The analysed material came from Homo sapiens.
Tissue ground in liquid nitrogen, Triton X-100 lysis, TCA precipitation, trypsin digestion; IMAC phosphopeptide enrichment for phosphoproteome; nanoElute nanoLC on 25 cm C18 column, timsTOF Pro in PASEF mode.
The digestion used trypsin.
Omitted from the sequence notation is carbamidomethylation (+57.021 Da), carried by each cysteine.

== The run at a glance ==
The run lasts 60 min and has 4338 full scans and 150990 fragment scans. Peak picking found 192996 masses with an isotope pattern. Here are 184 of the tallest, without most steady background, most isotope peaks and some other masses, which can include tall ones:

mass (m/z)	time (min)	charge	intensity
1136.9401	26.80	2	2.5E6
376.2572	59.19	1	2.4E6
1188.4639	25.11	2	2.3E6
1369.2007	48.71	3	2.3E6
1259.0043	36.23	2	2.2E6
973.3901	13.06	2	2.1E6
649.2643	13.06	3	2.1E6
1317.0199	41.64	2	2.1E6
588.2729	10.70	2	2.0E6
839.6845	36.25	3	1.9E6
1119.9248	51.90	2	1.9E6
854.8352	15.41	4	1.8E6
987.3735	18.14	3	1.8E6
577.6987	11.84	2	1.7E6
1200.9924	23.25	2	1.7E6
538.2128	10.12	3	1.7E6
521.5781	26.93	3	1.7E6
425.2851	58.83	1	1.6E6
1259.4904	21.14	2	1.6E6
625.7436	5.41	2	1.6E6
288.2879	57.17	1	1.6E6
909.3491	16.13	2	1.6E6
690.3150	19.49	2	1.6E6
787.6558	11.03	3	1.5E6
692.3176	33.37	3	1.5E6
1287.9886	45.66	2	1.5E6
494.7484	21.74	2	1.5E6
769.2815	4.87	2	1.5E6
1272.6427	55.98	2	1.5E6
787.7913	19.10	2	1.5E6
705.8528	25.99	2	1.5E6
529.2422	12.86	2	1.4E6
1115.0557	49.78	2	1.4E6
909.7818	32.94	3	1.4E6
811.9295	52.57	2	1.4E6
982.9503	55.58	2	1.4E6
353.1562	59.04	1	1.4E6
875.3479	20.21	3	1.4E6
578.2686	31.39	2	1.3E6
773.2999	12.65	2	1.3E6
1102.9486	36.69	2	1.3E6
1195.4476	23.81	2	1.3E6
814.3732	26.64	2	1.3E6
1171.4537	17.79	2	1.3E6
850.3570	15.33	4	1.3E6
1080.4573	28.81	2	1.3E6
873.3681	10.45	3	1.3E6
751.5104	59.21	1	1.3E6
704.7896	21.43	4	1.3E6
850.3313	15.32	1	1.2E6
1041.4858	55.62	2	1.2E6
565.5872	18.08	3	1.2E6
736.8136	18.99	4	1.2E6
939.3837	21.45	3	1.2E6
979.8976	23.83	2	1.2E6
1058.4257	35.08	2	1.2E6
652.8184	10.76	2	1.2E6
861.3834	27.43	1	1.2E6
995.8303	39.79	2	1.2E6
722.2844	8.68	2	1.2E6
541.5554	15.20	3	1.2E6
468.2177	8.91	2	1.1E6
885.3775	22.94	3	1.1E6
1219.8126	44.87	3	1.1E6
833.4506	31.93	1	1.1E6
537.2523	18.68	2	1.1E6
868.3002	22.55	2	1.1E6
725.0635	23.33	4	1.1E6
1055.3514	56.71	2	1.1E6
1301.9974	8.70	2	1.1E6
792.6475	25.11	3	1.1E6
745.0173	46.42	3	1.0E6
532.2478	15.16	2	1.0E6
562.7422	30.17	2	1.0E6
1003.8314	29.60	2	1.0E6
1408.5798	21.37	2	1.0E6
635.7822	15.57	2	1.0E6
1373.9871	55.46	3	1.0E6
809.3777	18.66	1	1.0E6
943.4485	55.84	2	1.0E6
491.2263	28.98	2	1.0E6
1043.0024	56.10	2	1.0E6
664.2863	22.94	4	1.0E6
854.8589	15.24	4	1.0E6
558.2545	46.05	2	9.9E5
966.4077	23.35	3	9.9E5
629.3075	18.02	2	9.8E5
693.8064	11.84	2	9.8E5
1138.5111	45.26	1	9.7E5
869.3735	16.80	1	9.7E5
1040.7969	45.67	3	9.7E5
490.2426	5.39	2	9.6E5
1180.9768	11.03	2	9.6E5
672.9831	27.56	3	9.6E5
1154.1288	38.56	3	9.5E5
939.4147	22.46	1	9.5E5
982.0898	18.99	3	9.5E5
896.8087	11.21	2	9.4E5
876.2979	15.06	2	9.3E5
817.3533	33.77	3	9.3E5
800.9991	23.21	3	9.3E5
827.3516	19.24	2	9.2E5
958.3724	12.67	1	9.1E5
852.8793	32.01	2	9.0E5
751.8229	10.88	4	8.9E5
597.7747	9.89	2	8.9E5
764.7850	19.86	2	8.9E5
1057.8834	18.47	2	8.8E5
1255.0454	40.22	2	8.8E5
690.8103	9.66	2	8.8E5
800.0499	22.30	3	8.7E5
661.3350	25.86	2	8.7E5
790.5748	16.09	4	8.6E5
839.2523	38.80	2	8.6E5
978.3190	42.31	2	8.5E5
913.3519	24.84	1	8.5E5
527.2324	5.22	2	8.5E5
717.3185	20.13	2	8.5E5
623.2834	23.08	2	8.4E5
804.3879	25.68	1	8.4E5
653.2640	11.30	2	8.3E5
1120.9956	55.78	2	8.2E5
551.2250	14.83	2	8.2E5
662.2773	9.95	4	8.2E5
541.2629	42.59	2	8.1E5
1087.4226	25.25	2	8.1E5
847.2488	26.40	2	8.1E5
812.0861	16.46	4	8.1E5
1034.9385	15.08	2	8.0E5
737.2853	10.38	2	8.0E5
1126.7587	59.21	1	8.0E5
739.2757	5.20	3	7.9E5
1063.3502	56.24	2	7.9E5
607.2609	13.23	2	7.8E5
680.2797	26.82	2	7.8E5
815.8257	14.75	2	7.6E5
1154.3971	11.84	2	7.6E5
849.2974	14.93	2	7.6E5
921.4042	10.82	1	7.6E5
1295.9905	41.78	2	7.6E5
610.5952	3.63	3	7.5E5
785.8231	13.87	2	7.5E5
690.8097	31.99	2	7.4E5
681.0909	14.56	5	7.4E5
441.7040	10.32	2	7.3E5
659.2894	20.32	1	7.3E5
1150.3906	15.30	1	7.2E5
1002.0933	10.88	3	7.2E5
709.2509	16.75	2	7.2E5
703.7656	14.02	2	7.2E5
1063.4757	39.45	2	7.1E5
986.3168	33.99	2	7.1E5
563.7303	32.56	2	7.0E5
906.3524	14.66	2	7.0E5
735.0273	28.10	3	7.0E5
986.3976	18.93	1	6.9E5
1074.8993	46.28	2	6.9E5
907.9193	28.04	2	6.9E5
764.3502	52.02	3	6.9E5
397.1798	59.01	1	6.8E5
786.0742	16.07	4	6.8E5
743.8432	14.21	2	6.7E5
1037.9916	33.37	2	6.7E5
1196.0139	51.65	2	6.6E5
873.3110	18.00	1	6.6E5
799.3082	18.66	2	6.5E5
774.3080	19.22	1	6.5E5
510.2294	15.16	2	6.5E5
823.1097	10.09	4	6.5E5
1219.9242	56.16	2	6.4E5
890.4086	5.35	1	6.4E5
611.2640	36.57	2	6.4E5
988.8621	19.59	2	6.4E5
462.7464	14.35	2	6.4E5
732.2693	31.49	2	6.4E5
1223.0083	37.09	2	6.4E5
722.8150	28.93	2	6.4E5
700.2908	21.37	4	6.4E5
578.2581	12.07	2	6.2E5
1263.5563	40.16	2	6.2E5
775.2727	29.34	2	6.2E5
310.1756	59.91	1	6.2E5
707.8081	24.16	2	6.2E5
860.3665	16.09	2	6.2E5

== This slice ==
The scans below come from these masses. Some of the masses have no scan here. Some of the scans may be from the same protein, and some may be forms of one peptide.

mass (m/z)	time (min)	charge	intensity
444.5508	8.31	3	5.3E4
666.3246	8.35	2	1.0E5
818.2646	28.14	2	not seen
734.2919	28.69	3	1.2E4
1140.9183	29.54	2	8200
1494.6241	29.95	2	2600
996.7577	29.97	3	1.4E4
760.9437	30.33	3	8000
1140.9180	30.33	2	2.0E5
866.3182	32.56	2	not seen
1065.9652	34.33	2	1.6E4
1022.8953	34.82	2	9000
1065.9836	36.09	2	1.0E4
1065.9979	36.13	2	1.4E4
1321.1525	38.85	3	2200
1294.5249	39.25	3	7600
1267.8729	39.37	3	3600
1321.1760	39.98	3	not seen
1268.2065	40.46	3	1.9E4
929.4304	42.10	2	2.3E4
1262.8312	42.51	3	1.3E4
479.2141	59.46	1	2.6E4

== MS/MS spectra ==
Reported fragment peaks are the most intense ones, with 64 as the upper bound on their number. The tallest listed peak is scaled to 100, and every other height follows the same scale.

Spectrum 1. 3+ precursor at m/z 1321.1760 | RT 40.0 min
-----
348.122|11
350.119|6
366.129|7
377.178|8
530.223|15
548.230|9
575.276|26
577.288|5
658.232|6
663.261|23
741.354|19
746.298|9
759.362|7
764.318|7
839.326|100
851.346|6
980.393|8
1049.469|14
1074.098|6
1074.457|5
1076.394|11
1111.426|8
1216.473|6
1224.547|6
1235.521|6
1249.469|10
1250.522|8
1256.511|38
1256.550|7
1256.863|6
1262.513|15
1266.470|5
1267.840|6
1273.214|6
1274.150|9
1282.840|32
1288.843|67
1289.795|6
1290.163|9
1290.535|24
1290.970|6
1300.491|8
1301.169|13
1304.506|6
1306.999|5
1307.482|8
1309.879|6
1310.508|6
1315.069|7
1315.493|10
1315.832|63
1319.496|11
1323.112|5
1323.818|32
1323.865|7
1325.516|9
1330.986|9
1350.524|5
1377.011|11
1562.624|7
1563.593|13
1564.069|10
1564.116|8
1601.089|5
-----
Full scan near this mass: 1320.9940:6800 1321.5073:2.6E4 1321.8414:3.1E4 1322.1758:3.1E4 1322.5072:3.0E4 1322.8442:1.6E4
Labelled peaks: 377.18 y3+, 575.28 y5+, 839.33 y7+, 1049.47 y9+, 1216.47 y10+, 1076.39 y17++, 1290.97 y21++, 1319.50 y22++, 348.12 b3+, 548.23 b5+, 663.26 b6+, 764.32 b7+, 851.35 b8+, 980.39 b9+, 1111.43 b10+, 741.35 y7-H3PO4+, 1310.51 y22-H2O++, 530.22 b5-H2O+, 746.30 b7-H2O+, 1315.49 p-NH3+++
ID: M[Oxidation]AETVDTSEMVNGATEQRTS[Phospho]SKES[Phospho]S[Phospho]PIPS[Phospho]PTSDR (long shot, 35%); else M[Oxidation]AETVDTSEMVNGATEQRT[Phospho]SSKES[Phospho]S[Phospho]PIPS[Phospho]PTSDR (long shot, 15%); else M[Oxidation]AETVDTSEMVNGATEQRTS[Phospho]S[Phospho]KESS[Phospho]PIPS[Phospho]PTSDR (long shot, 15%); else M[Oxidation]AETVDTSEMVNGATEQRT[Phospho]SS[Phospho]KESS[Phospho]PIPS[Phospho]PTSDR (long shot, 5%); else something unlisted (long shot, 30%)
Protein: Spectrin beta chain, non-erythrocytic 1 (SPTBN1, Q01082), if the peptide is right

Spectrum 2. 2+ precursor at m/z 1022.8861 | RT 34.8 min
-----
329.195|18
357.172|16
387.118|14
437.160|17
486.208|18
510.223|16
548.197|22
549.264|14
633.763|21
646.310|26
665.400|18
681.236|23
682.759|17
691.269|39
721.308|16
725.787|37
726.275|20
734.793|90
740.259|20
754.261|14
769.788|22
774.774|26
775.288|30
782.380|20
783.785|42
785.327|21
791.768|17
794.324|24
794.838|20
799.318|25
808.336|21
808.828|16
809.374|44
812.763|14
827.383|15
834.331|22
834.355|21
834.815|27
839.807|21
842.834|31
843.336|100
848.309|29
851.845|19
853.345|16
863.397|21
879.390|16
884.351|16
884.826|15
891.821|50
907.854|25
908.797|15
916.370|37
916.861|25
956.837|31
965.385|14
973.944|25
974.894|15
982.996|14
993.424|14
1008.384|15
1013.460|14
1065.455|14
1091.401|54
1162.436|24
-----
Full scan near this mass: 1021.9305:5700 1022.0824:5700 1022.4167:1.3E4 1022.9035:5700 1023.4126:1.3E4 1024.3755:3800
Labelled peaks: 646.31 b6+, 809.37 b7+, 1091.40 b9+, 1162.44 b10+, 682.76 b12++, 740.26 b13++, 783.79 b14++, 357.17 b4-H2O+, 993.42 b9-H3PO4+, 633.76 b12-H3PO4++, 691.27 b13-H3PO4++, 734.79 b14-H3PO4++, 774.77 b14-H2O++, 808.34 b15-H3PO4++, 848.31 b15-H2O++, 851.85 b16-H3PO4++, 891.82 b16-H2O++, 916.37 b17-H3PO4++, 956.84 b17-NH3++
ID: LSSSDRYS[Phospho]DASDDSFSEP (likely, 70%); else LS[Phospho]SSDRYSDASDDSFSEP (long shot, 10%); else LSS[Phospho]SDRYSDASDDSFSEP (long shot, 10%); else LSSS[Phospho]DRYSDASDDSFSEP (long shot, 5%)
Protein: CTP synthase 2 (CTPS2, Q9NRF8)

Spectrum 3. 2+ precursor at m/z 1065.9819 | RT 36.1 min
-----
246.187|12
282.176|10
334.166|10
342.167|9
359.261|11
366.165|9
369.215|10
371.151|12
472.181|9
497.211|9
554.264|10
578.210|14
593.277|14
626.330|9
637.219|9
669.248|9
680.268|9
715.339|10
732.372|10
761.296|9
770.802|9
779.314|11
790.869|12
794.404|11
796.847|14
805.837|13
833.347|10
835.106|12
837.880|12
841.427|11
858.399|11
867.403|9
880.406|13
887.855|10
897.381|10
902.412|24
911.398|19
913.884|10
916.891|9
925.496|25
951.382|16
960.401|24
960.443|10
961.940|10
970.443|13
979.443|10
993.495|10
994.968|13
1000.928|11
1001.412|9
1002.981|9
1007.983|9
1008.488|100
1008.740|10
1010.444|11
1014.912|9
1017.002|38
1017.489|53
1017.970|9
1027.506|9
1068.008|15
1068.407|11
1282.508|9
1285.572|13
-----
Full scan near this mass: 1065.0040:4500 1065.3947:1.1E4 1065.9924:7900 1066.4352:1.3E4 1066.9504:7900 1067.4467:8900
Labelled peaks: 359.26 y3+, 925.50 y8+, 669.25 b6+, 779.31 b14++, 867.40 y16-H3PO4++, 951.38 y17-NH3++, 960.44 y18-H3PO4++, 1000.93 y18-NH3++, 282.18 b3-H2O+, 369.22 b4-H3PO4+, 979.44 b10-H3PO4+, 837.88 b16-H3PO4++, 1017.00 p-H3PO4++
ID: IVSS[Phospho]SDVGHDEYSTQSLVK (toss-up, 50%); else IVSSS[Phospho]DVGHDEYSTQSLVK (long shot, 30%); else IVS[Phospho]SSDVGHDEYSTQSLVK (long shot, 10%)
Protein: Spectrin beta chain, non-erythrocytic 1 (SPTBN1, Q01082)

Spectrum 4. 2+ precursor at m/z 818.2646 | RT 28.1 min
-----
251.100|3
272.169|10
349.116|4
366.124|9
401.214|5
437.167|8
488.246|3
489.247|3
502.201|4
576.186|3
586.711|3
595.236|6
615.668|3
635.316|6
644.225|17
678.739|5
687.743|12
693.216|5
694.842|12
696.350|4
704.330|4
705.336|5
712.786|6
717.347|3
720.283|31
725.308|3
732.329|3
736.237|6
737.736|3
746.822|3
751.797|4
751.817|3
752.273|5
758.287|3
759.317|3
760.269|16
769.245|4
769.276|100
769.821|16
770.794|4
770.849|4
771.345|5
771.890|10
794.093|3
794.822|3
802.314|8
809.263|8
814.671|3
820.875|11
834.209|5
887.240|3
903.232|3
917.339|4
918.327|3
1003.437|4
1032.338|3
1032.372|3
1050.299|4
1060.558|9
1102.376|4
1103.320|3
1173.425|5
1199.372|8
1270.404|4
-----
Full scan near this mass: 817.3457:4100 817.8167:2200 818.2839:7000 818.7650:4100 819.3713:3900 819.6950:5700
Labelled peaks: 272.17 y2+, 401.21 y3+, 488.25 y4+, 635.32 y5+, 802.31 y6+, 917.34 y7+, 1032.37 y8+, 1199.37 y9+, 1270.40 y10+, 693.22 y11++, 251.10 b2+, 366.12 b3+, 437.17 b4+, 834.21 b7+, 704.33 y6-H3PO4+, 586.71 y10-H3PO4++, 644.23 y11-H3PO4++, 687.74 y12-H3PO4++, 736.24 b7-H3PO4+, 903.23 b8-H3PO4+, 1050.30 b9-H3PO4+, 769.28 p-H3PO4++, 809.26 p-H2O++
ID: YSDAS[Phospho]DDS[Phospho]FSEPR (near certain, 99%)
Protein: CTP synthase 2 (CTPS2, Q9NRF8)

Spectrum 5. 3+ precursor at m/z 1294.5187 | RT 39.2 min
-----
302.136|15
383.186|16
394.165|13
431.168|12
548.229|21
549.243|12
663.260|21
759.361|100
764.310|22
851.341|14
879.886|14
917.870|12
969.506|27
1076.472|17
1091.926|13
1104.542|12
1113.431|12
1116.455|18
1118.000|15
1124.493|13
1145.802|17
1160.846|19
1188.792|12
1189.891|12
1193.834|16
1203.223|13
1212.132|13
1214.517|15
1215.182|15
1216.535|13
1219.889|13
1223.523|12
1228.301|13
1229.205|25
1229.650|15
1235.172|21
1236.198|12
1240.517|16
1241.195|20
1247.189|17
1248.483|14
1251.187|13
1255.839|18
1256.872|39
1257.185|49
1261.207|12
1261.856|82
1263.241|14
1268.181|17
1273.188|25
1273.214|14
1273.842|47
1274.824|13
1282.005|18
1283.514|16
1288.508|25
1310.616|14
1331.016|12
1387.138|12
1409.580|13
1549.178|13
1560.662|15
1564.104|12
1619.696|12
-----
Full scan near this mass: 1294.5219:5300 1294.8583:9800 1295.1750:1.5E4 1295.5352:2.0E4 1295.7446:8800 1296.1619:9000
Labelled peaks: 759.36 y7+, 969.51 y9+, 1223.52 y11+, 548.23 b5+, 663.26 b6+, 764.31 b7+, 851.34 b8+, 1116.46 y19-NH3++, 1261.86 p-H3PO4+++, 1273.19 p-CH4SO+++, 1288.51 p-H2O+++, 302.14 int(AET)
ID: M[Oxidation]AETVDTSEMVNGAT[Phospho]EQRT[Phospho]SSKESS[Phospho]PIPSPTSDR (long shot, 10%); else M[Oxidation]AETVDTSEMVNGATEQRT[Phospho]SS[Phospho]KES[Phospho]SPIPSPTSDR (long shot, 10%); else M[Oxidation]AETVDTSEMVNGAT[Phospho]EQRTSS[Phospho]KES[Phospho]SPIPSPTSDR (long shot, 10%); else M[Oxidation]AETVDTSEMVNGATEQRT[Phospho]S[Phospho]SKES[Phospho]SPIPSPTSDR (long shot, 5%); else something unlisted (likely, 65%)
Protein: Spectrin beta chain, non-erythrocytic 1 (SPTBN1, Q01082), if the peptide is right

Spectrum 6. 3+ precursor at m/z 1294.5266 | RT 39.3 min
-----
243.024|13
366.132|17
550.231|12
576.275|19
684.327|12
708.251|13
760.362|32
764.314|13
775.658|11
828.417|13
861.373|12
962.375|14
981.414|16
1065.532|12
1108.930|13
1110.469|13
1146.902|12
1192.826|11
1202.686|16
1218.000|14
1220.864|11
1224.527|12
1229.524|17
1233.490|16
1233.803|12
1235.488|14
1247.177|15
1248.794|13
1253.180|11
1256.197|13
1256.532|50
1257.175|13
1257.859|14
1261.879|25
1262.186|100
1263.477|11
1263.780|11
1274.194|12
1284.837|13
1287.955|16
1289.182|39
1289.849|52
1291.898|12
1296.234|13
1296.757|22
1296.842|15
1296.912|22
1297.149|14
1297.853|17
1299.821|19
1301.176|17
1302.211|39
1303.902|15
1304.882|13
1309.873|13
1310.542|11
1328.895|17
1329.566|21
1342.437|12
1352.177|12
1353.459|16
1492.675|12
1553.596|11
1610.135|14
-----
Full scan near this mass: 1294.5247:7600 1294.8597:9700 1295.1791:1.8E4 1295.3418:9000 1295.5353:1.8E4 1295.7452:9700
Labelled peaks: 1610.14 y28++, 764.31 b7+, 708.25 y12-NH3++, 962.38 b9-H2O+, 1108.93 b20-H2O++, 1261.88 p-H3PO4+++
ID: M[Oxidation]AETVDTSEMVNGATEQRTS[Phospho]SKES[Phospho]SPIPS[Phospho]PTSDR (long shot, 15%); else M[Oxidation]AETVDTSEMVNGATEQRTS[Phospho]SKES[Phospho]S[Phospho]PIPSPTSDR (long shot, 10%); else M[Oxidation]AETVDTSEMVNGATEQRT[Phospho]SSKES[Phospho]SPIPS[Phospho]PTSDR (long shot, 5%); else M[Oxidation]AETVDTSEMVNGATEQRTS[Phospho]SKES[Phospho]SPIPSPTS[Phospho]DR (long shot, 5%); else something unlisted (likely, 65%)
Protein: Spectrin beta chain, non-erythrocytic 1 (SPTBN1, Q01082), if the peptide is right

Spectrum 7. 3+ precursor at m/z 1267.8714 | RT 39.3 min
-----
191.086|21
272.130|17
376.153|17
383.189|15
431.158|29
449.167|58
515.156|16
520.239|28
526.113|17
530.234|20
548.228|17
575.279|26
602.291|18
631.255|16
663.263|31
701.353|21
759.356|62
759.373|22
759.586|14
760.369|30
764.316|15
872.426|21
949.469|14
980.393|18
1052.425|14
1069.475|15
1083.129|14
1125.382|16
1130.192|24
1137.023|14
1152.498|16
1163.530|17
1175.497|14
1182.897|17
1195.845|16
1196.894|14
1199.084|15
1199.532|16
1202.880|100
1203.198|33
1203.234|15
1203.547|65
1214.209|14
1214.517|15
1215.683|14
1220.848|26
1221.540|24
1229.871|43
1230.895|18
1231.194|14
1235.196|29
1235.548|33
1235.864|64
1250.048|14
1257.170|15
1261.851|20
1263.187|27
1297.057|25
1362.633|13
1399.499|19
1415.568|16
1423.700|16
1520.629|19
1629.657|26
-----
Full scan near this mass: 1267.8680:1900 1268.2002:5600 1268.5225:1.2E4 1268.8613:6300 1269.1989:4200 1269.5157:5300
Labelled peaks: 575.28 y5+, 759.36 y7+, 1175.50 y20++, 449.17 b4+, 548.23 b5+, 663.26 b6+, 764.32 b7+, 980.39 b9+, 1250.05 b23++, 272.13 y2-H2O+, 1629.66 y14-H2O+, 1362.63 y25-H3PO4++, 431.16 b4-H2O+, 530.23 b5-H2O+, 1069.48 b20-NH3++, 191.09 a2+, 520.24 a5+, 1235.20 p-H3PO4+++, 1261.85 p-H2O+++, 383.19 int(PSPT)
ID: M[Oxidation]AETVDTSEMVNGATEQRTSSKES[Phospho]S[Phospho]PIPSPTSDR (toss-up, 55%); else M[Oxidation]AETVDTSEMVNGATEQRTSS[Phospho]KESS[Phospho]PIPSPTSDR (long shot, 5%); else M[Oxidation]AETVDTSEMVNGATEQRTS[Phospho]SKESS[Phospho]PIPSPTSDR (long shot, 5%); else something unlisted (long shot, 35%)
Protein: Spectrin beta chain, non-erythrocytic 1 (SPTBN1, Q01082), if the peptide is right

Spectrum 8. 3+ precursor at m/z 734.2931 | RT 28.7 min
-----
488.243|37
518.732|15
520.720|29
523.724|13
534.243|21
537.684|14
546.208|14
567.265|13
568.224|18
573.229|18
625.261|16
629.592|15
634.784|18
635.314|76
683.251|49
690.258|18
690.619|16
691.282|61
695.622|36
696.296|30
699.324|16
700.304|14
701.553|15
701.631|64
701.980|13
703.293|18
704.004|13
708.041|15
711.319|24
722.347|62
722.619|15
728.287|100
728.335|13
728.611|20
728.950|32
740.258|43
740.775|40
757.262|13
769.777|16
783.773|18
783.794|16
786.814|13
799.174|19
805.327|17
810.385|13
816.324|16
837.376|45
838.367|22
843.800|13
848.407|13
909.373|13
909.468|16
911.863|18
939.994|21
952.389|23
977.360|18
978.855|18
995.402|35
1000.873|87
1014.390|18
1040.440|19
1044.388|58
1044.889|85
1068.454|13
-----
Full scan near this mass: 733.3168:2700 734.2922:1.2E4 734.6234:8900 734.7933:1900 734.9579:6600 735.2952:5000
Labelled peaks: 488.24 y4+, 635.31 y5+, 722.35 y6+, 837.38 y7+, 952.39 y8+, 1000.87 y17++, 1044.39 y18++, 546.21 b9++, 740.26 b13++, 783.77 b14++, 769.78 y13-NH3++, 995.40 y18-H3PO4++, 537.68 b9-NH3++, 691.28 b13-H3PO4++, 701.63 p-H3PO4+++, 728.29 p-H2O+++, 728.61 p-NH3+++, 728.95 p-NH3+++ isotope, 1044.89 y18++ isotope
ID: LSSSDRYS[Phospho]DASDDSFSEPR (long shot, 30%); else LSSS[Phospho]DRYSDASDDSFSEPR (long shot, 25%); else LSS[Phospho]SDRYSDASDDSFSEPR (long shot, 15%); else LSSSDRYSDAS[Phospho]DDSFSEPR (long shot, 5%); else something unlisted (long shot, 25%)
Protein: CTP synthase 2 (CTPS2, Q9NRF8)

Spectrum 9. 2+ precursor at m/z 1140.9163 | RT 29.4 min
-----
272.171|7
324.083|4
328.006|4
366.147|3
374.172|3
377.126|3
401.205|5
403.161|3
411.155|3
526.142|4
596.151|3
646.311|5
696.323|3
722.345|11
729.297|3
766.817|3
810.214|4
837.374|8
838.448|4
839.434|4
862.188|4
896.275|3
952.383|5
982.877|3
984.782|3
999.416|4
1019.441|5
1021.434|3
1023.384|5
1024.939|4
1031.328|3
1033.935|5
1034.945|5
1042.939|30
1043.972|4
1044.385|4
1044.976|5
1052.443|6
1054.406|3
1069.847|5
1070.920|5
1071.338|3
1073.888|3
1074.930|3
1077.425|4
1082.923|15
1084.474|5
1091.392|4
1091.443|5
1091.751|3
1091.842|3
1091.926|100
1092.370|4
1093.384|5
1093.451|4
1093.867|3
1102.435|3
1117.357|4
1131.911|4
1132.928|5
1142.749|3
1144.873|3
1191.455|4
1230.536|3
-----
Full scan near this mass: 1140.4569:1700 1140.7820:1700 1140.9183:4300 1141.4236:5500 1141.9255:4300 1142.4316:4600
Labelled peaks: 272.17 y2+, 722.35 y6+, 837.37 y7+, 952.38 y8+, 646.31 b6+, 1091.39 b9+, 1021.43 y9-H3PO4+, 1091.93 p-H3PO4++, 1131.91 p-H2O++, 377.13 int(SSSD)
ID: LSSSDRYS[Phospho]DAS[Phospho]DDSFSEPR (toss-up, 40%); else LSSSDRY[Phospho]SDAS[Phospho]DDSFSEPR (long shot, 25%); else LS[Phospho]SSDRYSDAS[Phospho]DDSFSEPR (long shot, 5%); else LSSS[Phospho]DRYSDAS[Phospho]DDSFSEPR (long shot, 5%); else something unlisted (long shot, 25%)
Protein: CTP synthase 2 (CTPS2, Q9NRF8), if the peptide is right

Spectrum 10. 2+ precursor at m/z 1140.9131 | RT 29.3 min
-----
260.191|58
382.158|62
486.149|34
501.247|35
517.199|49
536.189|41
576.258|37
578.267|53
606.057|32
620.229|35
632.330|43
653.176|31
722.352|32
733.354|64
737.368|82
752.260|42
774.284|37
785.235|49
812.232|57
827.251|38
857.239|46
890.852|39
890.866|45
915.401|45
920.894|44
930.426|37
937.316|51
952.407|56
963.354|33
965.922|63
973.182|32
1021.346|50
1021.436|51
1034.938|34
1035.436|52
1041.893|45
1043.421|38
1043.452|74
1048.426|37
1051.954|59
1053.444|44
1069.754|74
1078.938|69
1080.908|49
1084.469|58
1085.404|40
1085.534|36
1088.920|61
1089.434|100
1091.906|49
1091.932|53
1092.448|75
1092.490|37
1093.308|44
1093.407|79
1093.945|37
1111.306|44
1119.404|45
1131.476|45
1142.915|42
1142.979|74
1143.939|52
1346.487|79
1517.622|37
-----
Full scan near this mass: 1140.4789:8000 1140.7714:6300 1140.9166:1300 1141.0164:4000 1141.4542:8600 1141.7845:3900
Labelled peaks: 722.35 y6+, 952.41 y8+, 1119.40 y9+, 1021.44 y9-H3PO4+, 1092.45 y10-H3PO4+, 1346.49 b12-H3PO4+, 1091.93 p-H3PO4++
ID: LSSSDRYS[Phospho]DAS[Phospho]DDSFSEPR (long shot, 25%); else LSSS[Phospho]DRYSDAS[Phospho]DDSFSEPR (long shot, 20%); else LS[Phospho]SSDRYSDAS[Phospho]DDSFSEPR (long shot, 20%); else LSS[Phospho]SDRYSDAS[Phospho]DDSFSEPR (long shot, 15%); else something unlisted (long shot, 20%)
Protein: CTP synthase 2 (CTPS2, Q9NRF8), if the peptide is right

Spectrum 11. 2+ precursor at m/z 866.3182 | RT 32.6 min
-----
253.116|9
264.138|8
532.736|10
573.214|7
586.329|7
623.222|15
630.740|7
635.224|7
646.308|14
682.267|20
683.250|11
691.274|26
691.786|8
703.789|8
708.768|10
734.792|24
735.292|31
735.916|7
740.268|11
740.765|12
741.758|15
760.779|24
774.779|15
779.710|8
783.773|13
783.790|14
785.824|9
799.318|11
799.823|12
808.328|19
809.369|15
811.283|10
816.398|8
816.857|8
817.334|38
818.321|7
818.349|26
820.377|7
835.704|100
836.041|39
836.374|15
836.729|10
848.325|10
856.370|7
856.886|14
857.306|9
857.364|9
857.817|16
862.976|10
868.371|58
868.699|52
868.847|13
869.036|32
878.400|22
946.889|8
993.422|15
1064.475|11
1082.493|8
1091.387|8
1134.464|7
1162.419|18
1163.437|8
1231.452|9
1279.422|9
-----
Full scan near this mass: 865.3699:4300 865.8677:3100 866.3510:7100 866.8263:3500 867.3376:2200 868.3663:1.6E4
Labelled peaks: 253.12 y2+, 646.31 b6+, 809.37 b7+, 1091.39 b9+, 1162.42 b10+, 740.27 b13++, 783.79 b14++, 623.22 y6-H2O+, 760.78 y14-H3PO4++, 878.40 b8-H3PO4+, 993.42 b9-H3PO4+, 1064.48 b10-H3PO4+, 532.74 b10-H3PO4++, 573.21 b10-NH3++, 1231.45 b11-H2O+, 691.27 b13-H3PO4++, 734.79 b14-H3PO4++, 774.78 b14-H2O++, 817.33 p-H3PO4++, 857.31 p-H2O++, 857.82 p-NH3++, 735.29 b14-H3PO4++ isotope, 740.77 b13++ isotope
ID: LSSSDRYS[Phospho]DASDDSF (near certain, 98%)
Protein: CTP synthase 2 (CTPS2, Q9NRF8)

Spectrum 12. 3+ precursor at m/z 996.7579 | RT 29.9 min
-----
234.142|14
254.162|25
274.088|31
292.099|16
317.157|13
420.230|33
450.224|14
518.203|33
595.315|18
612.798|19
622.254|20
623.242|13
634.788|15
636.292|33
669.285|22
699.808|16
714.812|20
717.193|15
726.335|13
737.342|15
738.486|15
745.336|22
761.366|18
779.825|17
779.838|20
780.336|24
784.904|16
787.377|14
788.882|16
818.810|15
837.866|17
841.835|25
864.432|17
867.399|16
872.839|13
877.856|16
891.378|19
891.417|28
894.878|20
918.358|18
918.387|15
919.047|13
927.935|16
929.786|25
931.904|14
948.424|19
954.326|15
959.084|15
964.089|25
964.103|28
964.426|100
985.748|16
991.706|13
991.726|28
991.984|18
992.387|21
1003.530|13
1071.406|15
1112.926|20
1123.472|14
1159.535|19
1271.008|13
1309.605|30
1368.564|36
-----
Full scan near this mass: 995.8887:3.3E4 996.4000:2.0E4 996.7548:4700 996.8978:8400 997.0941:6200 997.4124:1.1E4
Labelled peaks: 234.14 y2+, 450.22 y4+, 636.29 y5+, 254.16 b2+, 518.20 b4+, 867.40 y15-H3PO4++, 420.23 b4-H3PO4+, 964.10 p-H3PO4+++
ID: RPPS[Phospho]PEPSTKVS[Phospho]EEAESQQQWDTSK (long shot, 30%); else RPPS[Phospho]PEPS[Phospho]TKVSEEAESQQQWDTSK (long shot, 25%); else RPPS[Phospho]PEPST[Phospho]KVSEEAESQQQWDTSK (long shot, 15%); else RPPS[Phospho]PEPSTKVSEEAES[Phospho]QQQWDTSK (long shot, 10%); else something unlisted (long shot, 20%)
Protein: Spectrin beta chain, non-erythrocytic 1 (SPTBN1, Q01082)

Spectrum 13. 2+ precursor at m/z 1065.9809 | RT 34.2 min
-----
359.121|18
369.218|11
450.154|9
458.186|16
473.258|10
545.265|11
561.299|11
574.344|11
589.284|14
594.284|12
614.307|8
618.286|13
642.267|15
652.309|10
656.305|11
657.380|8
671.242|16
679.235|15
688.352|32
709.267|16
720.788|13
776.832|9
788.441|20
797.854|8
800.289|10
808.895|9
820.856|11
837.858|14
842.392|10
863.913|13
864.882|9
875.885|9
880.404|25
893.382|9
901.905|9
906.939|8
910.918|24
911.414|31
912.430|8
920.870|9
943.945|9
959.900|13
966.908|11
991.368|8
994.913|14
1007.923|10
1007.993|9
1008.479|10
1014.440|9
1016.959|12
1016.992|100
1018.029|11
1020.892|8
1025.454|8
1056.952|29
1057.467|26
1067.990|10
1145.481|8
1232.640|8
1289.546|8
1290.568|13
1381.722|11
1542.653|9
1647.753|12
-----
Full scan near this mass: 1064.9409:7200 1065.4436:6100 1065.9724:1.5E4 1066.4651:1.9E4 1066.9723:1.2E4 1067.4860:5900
Labelled peaks: 842.39 y7+, 1542.65 y13+, 959.90 y17++, 589.28 b6+, 688.35 b7+, 1289.55 b12+, 657.38 y6-H3PO4+, 820.86 y14-NH3++, 910.92 y17-H3PO4++, 369.22 b4-H2O+, 837.86 b16-H3PO4++, 943.95 b18-H3PO4++, 1016.99 p-H3PO4++, 1056.95 p-H2O++, 1057.47 p-NH3++, 911.41 y17-H3PO4++ isotope
ID: IVSSSDVGHDEYSTQS[Phospho]LVK (toss-up, 50%); else IVSSSDVGHDEYST[Phospho]QSLVK (long shot, 25%); else IVSSSDVGHDEYS[Phospho]TQSLVK (long shot, 15%)
Protein: Spectrin beta chain, non-erythrocytic 1 (SPTBN1, Q01082)

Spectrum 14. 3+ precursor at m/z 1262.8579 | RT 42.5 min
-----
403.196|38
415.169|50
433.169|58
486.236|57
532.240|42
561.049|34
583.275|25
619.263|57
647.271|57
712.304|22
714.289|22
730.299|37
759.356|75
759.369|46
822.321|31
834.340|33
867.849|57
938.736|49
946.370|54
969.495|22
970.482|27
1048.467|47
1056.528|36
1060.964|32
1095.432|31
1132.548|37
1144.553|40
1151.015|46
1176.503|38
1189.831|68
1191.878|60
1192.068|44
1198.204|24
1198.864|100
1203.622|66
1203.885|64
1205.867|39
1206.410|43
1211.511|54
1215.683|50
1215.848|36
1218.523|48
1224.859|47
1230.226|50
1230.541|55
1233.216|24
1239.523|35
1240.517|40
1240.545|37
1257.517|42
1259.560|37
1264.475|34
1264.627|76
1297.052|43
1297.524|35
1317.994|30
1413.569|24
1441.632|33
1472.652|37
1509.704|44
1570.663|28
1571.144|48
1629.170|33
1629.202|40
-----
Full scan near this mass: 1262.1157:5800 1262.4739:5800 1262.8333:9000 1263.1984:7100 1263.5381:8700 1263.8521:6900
Labelled peaks: 759.37 y7+, 969.50 y9+, 1056.53 y10+, 867.85 y15++, 1239.52 y22++, 1297.05 y23++, 1570.66 y28++, 433.17 b4+, 532.24 b5+, 647.27 b6+, 1095.43 b10+, 1230.54 y22-H2O++, 415.17 b4-H2O+, 730.30 b7-H2O+, 946.37 b9-H2O+, 1176.50 b11-H2O+, 1230.23 p-H3PO4+++
ID: MAETVDTSEMVN[Deamidated]GATEQRTS[Phospho]S[Phospho]KESSPIPSPTSDR (likely, 80%); else something unlisted (long shot, 20%)
Protein: Spectrin beta chain, non-erythrocytic 1 (SPTBN1, Q01082), if the peptide is right

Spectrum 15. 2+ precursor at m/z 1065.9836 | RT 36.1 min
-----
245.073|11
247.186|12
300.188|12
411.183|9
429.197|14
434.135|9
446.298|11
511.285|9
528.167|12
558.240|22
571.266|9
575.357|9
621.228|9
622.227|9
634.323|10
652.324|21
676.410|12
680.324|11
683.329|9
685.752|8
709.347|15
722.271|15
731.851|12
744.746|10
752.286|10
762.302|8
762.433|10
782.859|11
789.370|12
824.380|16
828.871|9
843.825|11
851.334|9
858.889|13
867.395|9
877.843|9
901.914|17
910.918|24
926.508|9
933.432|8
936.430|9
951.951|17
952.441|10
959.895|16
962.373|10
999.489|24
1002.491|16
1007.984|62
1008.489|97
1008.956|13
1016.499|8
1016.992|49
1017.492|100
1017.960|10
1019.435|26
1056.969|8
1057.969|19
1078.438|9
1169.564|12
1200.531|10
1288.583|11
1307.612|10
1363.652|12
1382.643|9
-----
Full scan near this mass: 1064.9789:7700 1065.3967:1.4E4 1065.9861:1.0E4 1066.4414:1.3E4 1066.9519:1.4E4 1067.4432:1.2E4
Labelled peaks: 446.30 y4+, 762.43 y7+, 1169.56 y10+, 1363.65 y12+, 731.85 y13++, 789.37 y14++, 959.90 y17++, 300.19 b3+, 962.37 b9+, 867.40 y16-H3PO4++, 910.92 y17-H3PO4++, 571.27 b6-H3PO4+, 877.84 b16-H2O++, 1016.99 p-H3PO4++, 1056.97 p-H2O++, 1017.49 p-H3PO4++ isotope
ID: IVSSS[Phospho]DVGHDEYSTQSLVK (likely, 70%); else IVSS[Phospho]SDVGHDEYSTQSLVK (long shot, 20%)
Protein: Spectrin beta chain, non-erythrocytic 1 (SPTBN1, Q01082)

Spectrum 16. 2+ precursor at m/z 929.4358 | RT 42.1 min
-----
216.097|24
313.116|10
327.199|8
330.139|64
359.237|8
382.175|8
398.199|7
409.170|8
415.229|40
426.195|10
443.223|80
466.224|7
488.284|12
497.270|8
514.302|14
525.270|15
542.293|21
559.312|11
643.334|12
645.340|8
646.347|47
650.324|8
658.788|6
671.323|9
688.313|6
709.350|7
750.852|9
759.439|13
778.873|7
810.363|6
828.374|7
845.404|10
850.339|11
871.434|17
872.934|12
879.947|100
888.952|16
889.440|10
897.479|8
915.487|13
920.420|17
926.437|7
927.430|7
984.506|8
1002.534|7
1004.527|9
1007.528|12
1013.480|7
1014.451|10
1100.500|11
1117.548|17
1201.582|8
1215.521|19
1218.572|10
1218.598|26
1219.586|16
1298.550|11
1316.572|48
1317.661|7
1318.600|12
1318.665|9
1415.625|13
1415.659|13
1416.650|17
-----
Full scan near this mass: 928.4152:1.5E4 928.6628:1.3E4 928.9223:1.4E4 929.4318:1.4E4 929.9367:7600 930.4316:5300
Labelled peaks: 359.24 y3+, 488.28 y4+, 559.31 y5+, 646.35 y6+, 759.44 y7+, 926.44 y8+, 1013.48 y9+, 1100.50 y10+, 1215.52 y11+, 1316.57 y12+, 658.79 y12++, 1415.63 y13+, 216.10 b2+, 330.14 b3+, 443.22 b4+, 542.29 b5+, 643.33 b6+, 845.40 b8+, 915.49 y9-H3PO4+, 1002.53 y10-H3PO4+, 1117.55 y11-H3PO4+, 1218.60 y12-H3PO4+, 1298.55 y12-H2O+, 1317.66 y13-H3PO4+, 313.12 b3-NH3+, 426.20 b4-NH3+, 525.27 b5-NH3+, 828.37 b8-NH3+, 1201.58 b12-H3PO4+, 415.23 a4+, 920.42 p-H2O++, 327.20 int(NIV), 1318.67 y13-H3PO4+ isotope
ID: SQNIVTDSSS[Phospho]LSAEAIR (likely, 75%); else SQNIVTDSS[Phospho]SLSAEAIR (long shot, 20%)
Protein: Spectrin beta chain, non-erythrocytic 1 (SPTBN1, Q01082)

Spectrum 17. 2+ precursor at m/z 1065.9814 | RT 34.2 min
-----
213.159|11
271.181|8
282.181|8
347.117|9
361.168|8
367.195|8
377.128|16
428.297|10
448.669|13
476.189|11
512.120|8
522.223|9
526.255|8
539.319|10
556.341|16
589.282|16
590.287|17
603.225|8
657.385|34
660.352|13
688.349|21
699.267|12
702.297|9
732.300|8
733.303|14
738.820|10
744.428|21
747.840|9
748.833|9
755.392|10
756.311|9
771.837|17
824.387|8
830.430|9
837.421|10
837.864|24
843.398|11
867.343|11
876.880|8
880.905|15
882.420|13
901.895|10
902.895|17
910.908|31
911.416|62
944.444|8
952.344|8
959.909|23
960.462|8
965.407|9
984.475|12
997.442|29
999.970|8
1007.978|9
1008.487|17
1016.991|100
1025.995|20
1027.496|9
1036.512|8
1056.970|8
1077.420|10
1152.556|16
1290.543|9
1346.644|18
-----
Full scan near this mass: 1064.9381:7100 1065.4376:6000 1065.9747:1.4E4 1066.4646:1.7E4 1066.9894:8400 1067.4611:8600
Labelled peaks: 526.26 y4+, 771.84 y13++, 959.91 y17++, 213.16 b2+, 589.28 b6+, 688.35 b7+, 882.42 b9+, 997.44 b10+, 556.34 y5-H3PO4+, 657.39 y6-H3PO4+, 744.43 y7-H3PO4+, 824.39 y7-H2O+, 1036.51 y9-H3PO4+, 910.91 y17-H3PO4++, 960.46 y18-H3PO4++, 282.18 b3-H2O+, 837.86 b16-H3PO4++, 660.35 a7+, 1016.99 p-H3PO4++, 1056.97 p-H2O++, 361.17 int(VSSS), 377.13 int(SSSD), 911.42 y17-H3PO4++ isotope
ID: IVSSSDVGHDEYSTQS[Phospho]LVK (very likely, 95%)
Protein: Spectrin beta chain, non-erythrocytic 1 (SPTBN1, Q01082)

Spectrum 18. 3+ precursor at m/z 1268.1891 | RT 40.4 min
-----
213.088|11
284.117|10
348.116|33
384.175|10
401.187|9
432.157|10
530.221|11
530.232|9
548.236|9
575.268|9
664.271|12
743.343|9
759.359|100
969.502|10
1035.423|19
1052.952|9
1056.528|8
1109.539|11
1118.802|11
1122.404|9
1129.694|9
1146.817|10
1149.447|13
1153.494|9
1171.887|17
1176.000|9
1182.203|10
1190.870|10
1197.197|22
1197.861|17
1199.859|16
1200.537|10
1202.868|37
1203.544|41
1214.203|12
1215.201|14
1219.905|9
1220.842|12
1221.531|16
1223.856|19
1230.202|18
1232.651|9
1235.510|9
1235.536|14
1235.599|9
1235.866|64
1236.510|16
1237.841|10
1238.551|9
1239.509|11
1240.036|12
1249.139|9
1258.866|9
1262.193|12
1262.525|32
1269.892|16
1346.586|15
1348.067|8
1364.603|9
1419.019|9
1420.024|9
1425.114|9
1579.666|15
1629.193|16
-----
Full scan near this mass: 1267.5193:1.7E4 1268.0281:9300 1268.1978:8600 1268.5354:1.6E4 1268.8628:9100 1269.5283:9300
Labelled peaks: 575.27 y5+, 759.36 y7+, 969.50 y9+, 1056.53 y10+, 1239.51 y22++, 1346.59 y24++, 348.12 b3+, 548.24 b5+, 530.23 b5-H2O+, 1235.54 p-H3PO4+++, 1262.19 p-H2O+++, 1262.53 p-NH3+++
ID: M[Oxidation]AETVDTSEMVN[Deamidated]GATEQRTS[Phospho]SKES[Phospho]SPIPSPTSDR (long shot, 30%); else something unlisted (likely, 70%)
Protein: Spectrin beta chain, non-erythrocytic 1 (SPTBN1, Q01082), if the peptide is right

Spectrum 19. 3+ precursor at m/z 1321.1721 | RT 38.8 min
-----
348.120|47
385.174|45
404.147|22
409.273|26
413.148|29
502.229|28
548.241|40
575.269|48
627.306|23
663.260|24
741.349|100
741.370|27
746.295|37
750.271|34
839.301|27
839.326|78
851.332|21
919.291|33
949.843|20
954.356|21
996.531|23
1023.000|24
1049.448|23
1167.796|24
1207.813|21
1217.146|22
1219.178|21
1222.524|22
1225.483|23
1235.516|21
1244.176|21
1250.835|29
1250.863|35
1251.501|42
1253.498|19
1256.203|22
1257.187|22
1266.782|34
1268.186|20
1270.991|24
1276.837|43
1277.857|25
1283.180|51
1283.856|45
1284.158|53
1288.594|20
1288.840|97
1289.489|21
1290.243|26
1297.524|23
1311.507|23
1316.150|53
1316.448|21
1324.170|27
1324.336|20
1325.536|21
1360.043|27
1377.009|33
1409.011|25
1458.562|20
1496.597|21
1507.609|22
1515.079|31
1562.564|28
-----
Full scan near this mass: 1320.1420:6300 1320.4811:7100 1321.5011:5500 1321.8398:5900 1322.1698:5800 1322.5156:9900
Labelled peaks: 575.27 y5+, 839.33 y7+, 1049.45 y9+, 348.12 b3+, 548.24 b5+, 663.26 b6+, 851.33 b8+, 1225.48 b22++, 741.35 y7-H3PO4+, 746.30 b7-H2O+
ID: M[Oxidation]AETVDTSEMVNGATEQRT[Phospho]SSKES[Phospho]S[Phospho]PIPS[Phospho]PTSDR (long shot, 15%); else M[Oxidation]AETVDTSEMVNGAT[Phospho]EQRTSSKES[Phospho]S[Phospho]PIPS[Phospho]PTSDR (long shot, 15%); else M[Oxidation]AETVDTSEMVNGAT[Phospho]EQRTSS[Phospho]KESS[Phospho]PIPS[Phospho]PTSDR (long shot, 5%); else M[Oxidation]AETVDTSEMVNGATEQRT[Phospho]SS[Phospho]KESS[Phospho]PIPS[Phospho]PTSDR (long shot, 5%); else something unlisted (toss-up, 60%)
Protein: Spectrin beta chain, non-erythrocytic 1 (SPTBN1, Q01082), if the peptide is right

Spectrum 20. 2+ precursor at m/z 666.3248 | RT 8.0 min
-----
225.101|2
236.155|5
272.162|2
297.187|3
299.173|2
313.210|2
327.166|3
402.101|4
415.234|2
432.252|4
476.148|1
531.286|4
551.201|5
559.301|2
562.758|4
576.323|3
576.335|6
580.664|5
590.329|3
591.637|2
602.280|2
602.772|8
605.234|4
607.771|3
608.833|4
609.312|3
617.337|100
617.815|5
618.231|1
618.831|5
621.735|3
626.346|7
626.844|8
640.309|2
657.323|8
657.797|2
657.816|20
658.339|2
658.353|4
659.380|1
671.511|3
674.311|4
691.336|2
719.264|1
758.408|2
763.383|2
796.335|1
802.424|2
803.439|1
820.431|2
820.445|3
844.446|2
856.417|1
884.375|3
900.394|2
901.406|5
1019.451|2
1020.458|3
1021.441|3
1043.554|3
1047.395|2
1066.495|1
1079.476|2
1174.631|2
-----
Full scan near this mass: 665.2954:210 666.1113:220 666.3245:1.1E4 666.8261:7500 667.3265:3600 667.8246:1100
Labelled peaks: 432.25 y4+, 658.34 y6+, 1019.45 y9+, 313.21 b2+, 674.31 b5+, 900.39 b7+, 576.34 b5-H3PO4+, 802.42 b7-H3PO4+, 1066.50 b9-H2O+, 617.34 p-H3PO4++, 657.32 p-H2O++, 657.82 p-NH3++
ID: RRPPS[Phospho]PEPSTK (very likely, 90%)
Protein: Spectrin beta chain, non-erythrocytic 1 (SPTBN1, Q01082)

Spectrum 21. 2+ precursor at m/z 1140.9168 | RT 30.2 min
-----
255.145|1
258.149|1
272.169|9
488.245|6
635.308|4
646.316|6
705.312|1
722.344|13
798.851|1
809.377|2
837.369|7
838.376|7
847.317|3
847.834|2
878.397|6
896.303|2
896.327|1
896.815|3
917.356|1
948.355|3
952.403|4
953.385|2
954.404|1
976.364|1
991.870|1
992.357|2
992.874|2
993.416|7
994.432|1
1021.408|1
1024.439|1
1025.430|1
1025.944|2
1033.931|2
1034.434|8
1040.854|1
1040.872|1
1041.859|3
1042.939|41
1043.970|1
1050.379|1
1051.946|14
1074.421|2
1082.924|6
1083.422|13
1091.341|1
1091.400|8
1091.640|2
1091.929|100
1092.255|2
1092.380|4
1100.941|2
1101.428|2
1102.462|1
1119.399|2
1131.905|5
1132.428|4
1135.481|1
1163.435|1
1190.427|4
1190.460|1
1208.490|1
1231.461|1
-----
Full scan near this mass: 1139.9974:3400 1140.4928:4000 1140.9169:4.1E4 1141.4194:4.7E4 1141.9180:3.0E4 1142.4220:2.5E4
Against scan 11, this peptide measures about 549.20 Da heavier. Shared peaks include scan 11's b6+, b7+ and b9+.
Labelled peaks: 272.17 y2+, 488.25 y4+, 635.31 y5+, 722.34 y6+, 837.37 y7+, 952.40 y8+, 1119.40 y9+, 1190.43 y10+, 896.33 y14++, 1040.85 y17++, 646.32 b6+, 809.38 b7+, 976.36 b8+, 1091.40 b9+, 255.15 y2-NH3+, 705.31 y6-NH3+, 1021.41 y9-H3PO4+, 847.32 y14-H3PO4++, 948.36 y16-H3PO4++, 991.87 y17-H3PO4++, 878.40 b8-H3PO4+, 993.42 b9-H3PO4+, 1231.46 b11-H3PO4+, 1091.93 p-H3PO4++, 1131.91 p-H2O++, 838.38 y7+ isotope
ID: LSSSDRYS[Phospho]DAS[Phospho]DDSFSEPR (near certain, 98%)
Protein: CTP synthase 2 (CTPS2, Q9NRF8)

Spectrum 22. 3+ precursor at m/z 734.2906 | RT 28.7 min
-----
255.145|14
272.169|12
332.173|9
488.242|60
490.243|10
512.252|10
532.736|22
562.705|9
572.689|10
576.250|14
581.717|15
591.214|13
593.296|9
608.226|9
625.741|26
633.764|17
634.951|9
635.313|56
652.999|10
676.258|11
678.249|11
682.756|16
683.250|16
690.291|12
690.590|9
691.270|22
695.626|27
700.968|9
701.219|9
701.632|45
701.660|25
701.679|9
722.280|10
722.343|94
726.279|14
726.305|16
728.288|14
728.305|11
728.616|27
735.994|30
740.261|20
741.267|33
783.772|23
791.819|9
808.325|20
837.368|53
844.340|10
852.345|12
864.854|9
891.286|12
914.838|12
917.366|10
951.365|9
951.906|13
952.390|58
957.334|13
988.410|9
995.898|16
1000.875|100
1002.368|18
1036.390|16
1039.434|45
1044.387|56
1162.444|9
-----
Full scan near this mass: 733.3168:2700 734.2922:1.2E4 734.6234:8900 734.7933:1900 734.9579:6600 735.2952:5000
Labelled peaks: 272.17 y2+, 488.24 y4+, 635.31 y5+, 722.34 y6+, 837.37 y7+, 952.39 y8+, 1039.43 y9+, 917.37 y16++, 1000.88 y17++, 1044.39 y18++, 726.28 b6+, 1162.44 b10+, 581.72 b10++, 682.76 b12++, 740.26 b13++, 783.77 b14++, 255.15 y2-NH3+, 864.85 y15-H2O++, 951.91 y17-H3PO4++, 532.74 b10-H3PO4++, 576.25 b11-H3PO4++, 633.76 b12-H3PO4++, 691.27 b13-H3PO4++, 808.33 b15-H3PO4++, 701.63 p-H3PO4+++, 728.29 p-H2O+++, 728.62 p-NH3+++
ID: LSS[Phospho]SDRYSDASDDSFSEPR (toss-up, 40%); else LSSSDRYS[Phospho]DASDDSFSEPR (long shot, 35%); else LSSS[Phospho]DRYSDASDDSFSEPR (long shot, 15%); else LS[Phospho]SSDRYSDASDDSFSEPR (long shot, 5%)
Protein: CTP synthase 2 (CTPS2, Q9NRF8)

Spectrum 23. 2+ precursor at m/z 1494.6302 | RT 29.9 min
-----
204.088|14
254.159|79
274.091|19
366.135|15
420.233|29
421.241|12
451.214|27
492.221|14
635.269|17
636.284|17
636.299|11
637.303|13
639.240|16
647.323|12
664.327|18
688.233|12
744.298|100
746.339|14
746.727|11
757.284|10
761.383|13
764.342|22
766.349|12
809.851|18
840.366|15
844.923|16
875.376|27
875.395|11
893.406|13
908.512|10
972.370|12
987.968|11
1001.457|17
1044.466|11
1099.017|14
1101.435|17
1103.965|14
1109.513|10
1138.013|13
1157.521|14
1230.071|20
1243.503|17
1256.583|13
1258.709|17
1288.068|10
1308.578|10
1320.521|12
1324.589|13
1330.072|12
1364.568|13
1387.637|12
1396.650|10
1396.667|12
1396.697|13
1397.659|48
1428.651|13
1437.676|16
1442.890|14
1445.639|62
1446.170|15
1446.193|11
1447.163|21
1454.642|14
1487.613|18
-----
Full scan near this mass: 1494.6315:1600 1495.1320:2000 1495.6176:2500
Labelled peaks: 636.30 y5+, 764.34 y6+, 254.16 b2+, 744.30 b6+, 1157.52 b10+, 1256.58 b11+, 746.34 y6-H2O+, 875.40 y7-NH3+, 420.23 b4-H3PO4+, 1454.64 b13-H3PO4+, 1103.97 b19-H2O++, 1445.64 p-H3PO4++
ID: RPPS[Phospho]PEPSTKVS[Phospho]EEAESQQQWDTSK (toss-up, 45%); else RPPS[Phospho]PEPSTKVSEEAES[Phospho]QQQWDTSK (long shot, 25%); else RPPSPEPS[Phospho]TKVS[Phospho]EEAESQQQWDTSK (long shot, 5%); else RPPS[Phospho]PEPSTKVSEEAESQQQWDTS[Phospho]K (long shot, 5%); else something unlisted (long shot, 20%)
Protein: Spectrin beta chain, non-erythrocytic 1 (SPTBN1, Q01082), if the peptide is right

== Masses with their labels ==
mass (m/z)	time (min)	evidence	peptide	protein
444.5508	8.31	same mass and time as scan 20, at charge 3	RRPPS[Phospho]PEPSTK	SPTBN1
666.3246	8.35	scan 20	RRPPS[Phospho]PEPSTK	SPTBN1
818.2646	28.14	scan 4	YSDAS[Phospho]DDS[Phospho]FSEPR	CTPS2
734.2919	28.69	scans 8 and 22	LSS[Phospho]SDRYSDASDDSFSEPR (site uncertain)	CTPS2
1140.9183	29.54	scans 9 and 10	LSSSDRYS[Phospho]DAS[Phospho]DDSFSEPR (only a guess)	CTPS2, if the peptide is right
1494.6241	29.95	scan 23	RPPS[Phospho]PEPSTKVS[Phospho]EEAESQQQWDTSK (only a guess)	SPTBN1, if the peptide is right
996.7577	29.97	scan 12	RPPS[Phospho]PEPSTKVS[Phospho]EEAESQQQWDTSK (site uncertain)	SPTBN1
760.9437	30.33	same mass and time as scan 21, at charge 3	LSSSDRYS[Phospho]DAS[Phospho]DDSFSEPR	CTPS2
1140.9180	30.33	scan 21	LSSSDRYS[Phospho]DAS[Phospho]DDSFSEPR	CTPS2
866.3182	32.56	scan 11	LSSSDRYS[Phospho]DASDDSF	CTPS2
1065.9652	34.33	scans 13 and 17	IVSSSDVGHDEYSTQS[Phospho]LVK	SPTBN1
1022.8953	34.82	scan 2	LSSSDRYS[Phospho]DASDDSFSEP (site uncertain)	CTPS2
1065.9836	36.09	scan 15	IVSSS[Phospho]DVGHDEYSTQSLVK (site uncertain)	SPTBN1
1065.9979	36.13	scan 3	IVSS[Phospho]SDVGHDEYSTQSLVK (site uncertain)	SPTBN1
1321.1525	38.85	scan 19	M[Oxidation]AETVDTSEMVNGATEQRT[Phospho]SSKES[Phospho]S[Phospho]PIPS[Phospho]PTSDR (only a guess)	SPTBN1, if the peptide is right
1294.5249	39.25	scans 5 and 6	M[Oxidation]AETVDTSEMVNGATEQRTS[Phospho]SKES[Phospho]SPIPS[Phospho]PTSDR (only a guess)	SPTBN1, if the peptide is right
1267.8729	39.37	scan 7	M[Oxidation]AETVDTSEMVNGATEQRTSSKES[Phospho]S[Phospho]PIPSPTSDR (uncertain)	SPTBN1, if the peptide is right
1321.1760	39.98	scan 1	M[Oxidation]AETVDTSEMVNGATEQRTS[Phospho]SKES[Phospho]S[Phospho]PIPS[Phospho]PTSDR (only a guess)	SPTBN1, if the peptide is right
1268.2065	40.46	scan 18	M[Oxidation]AETVDTSEMVN[Deamidated]GATEQRTS[Phospho]SKES[Phospho]SPIPSPTSDR (only a guess)	SPTBN1, if the peptide is right
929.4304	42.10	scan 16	SQNIVTDSSS[Phospho]LSAEAIR (site uncertain)	SPTBN1
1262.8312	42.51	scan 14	MAETVDTSEMVN[Deamidated]GATEQRTS[Phospho]S[Phospho]KESSPIPSPTSDR (uncertain)	SPTBN1, if the peptide is right
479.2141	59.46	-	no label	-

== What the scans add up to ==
- Scans 2, 4, 8, 11, 21 and 22: 4 peptides of CTP synthase 2 (CTPS2, Q9NRF8). These scans cover residues 561-579 of its 586 residues. Scans 9 and 10 may belong here too.
- Scans 3, 12, 13, 15, 16, 17 and 20: 4 peptides of Spectrin beta chain, non-erythrocytic 1 (SPTBN1, Q01082). These scans cover residues 766-784, 1548-1564 and 2098-2123 of its 2364 residues. Scans 1, 5, 6, 7, 14, 18, 19 and 23 may belong here too.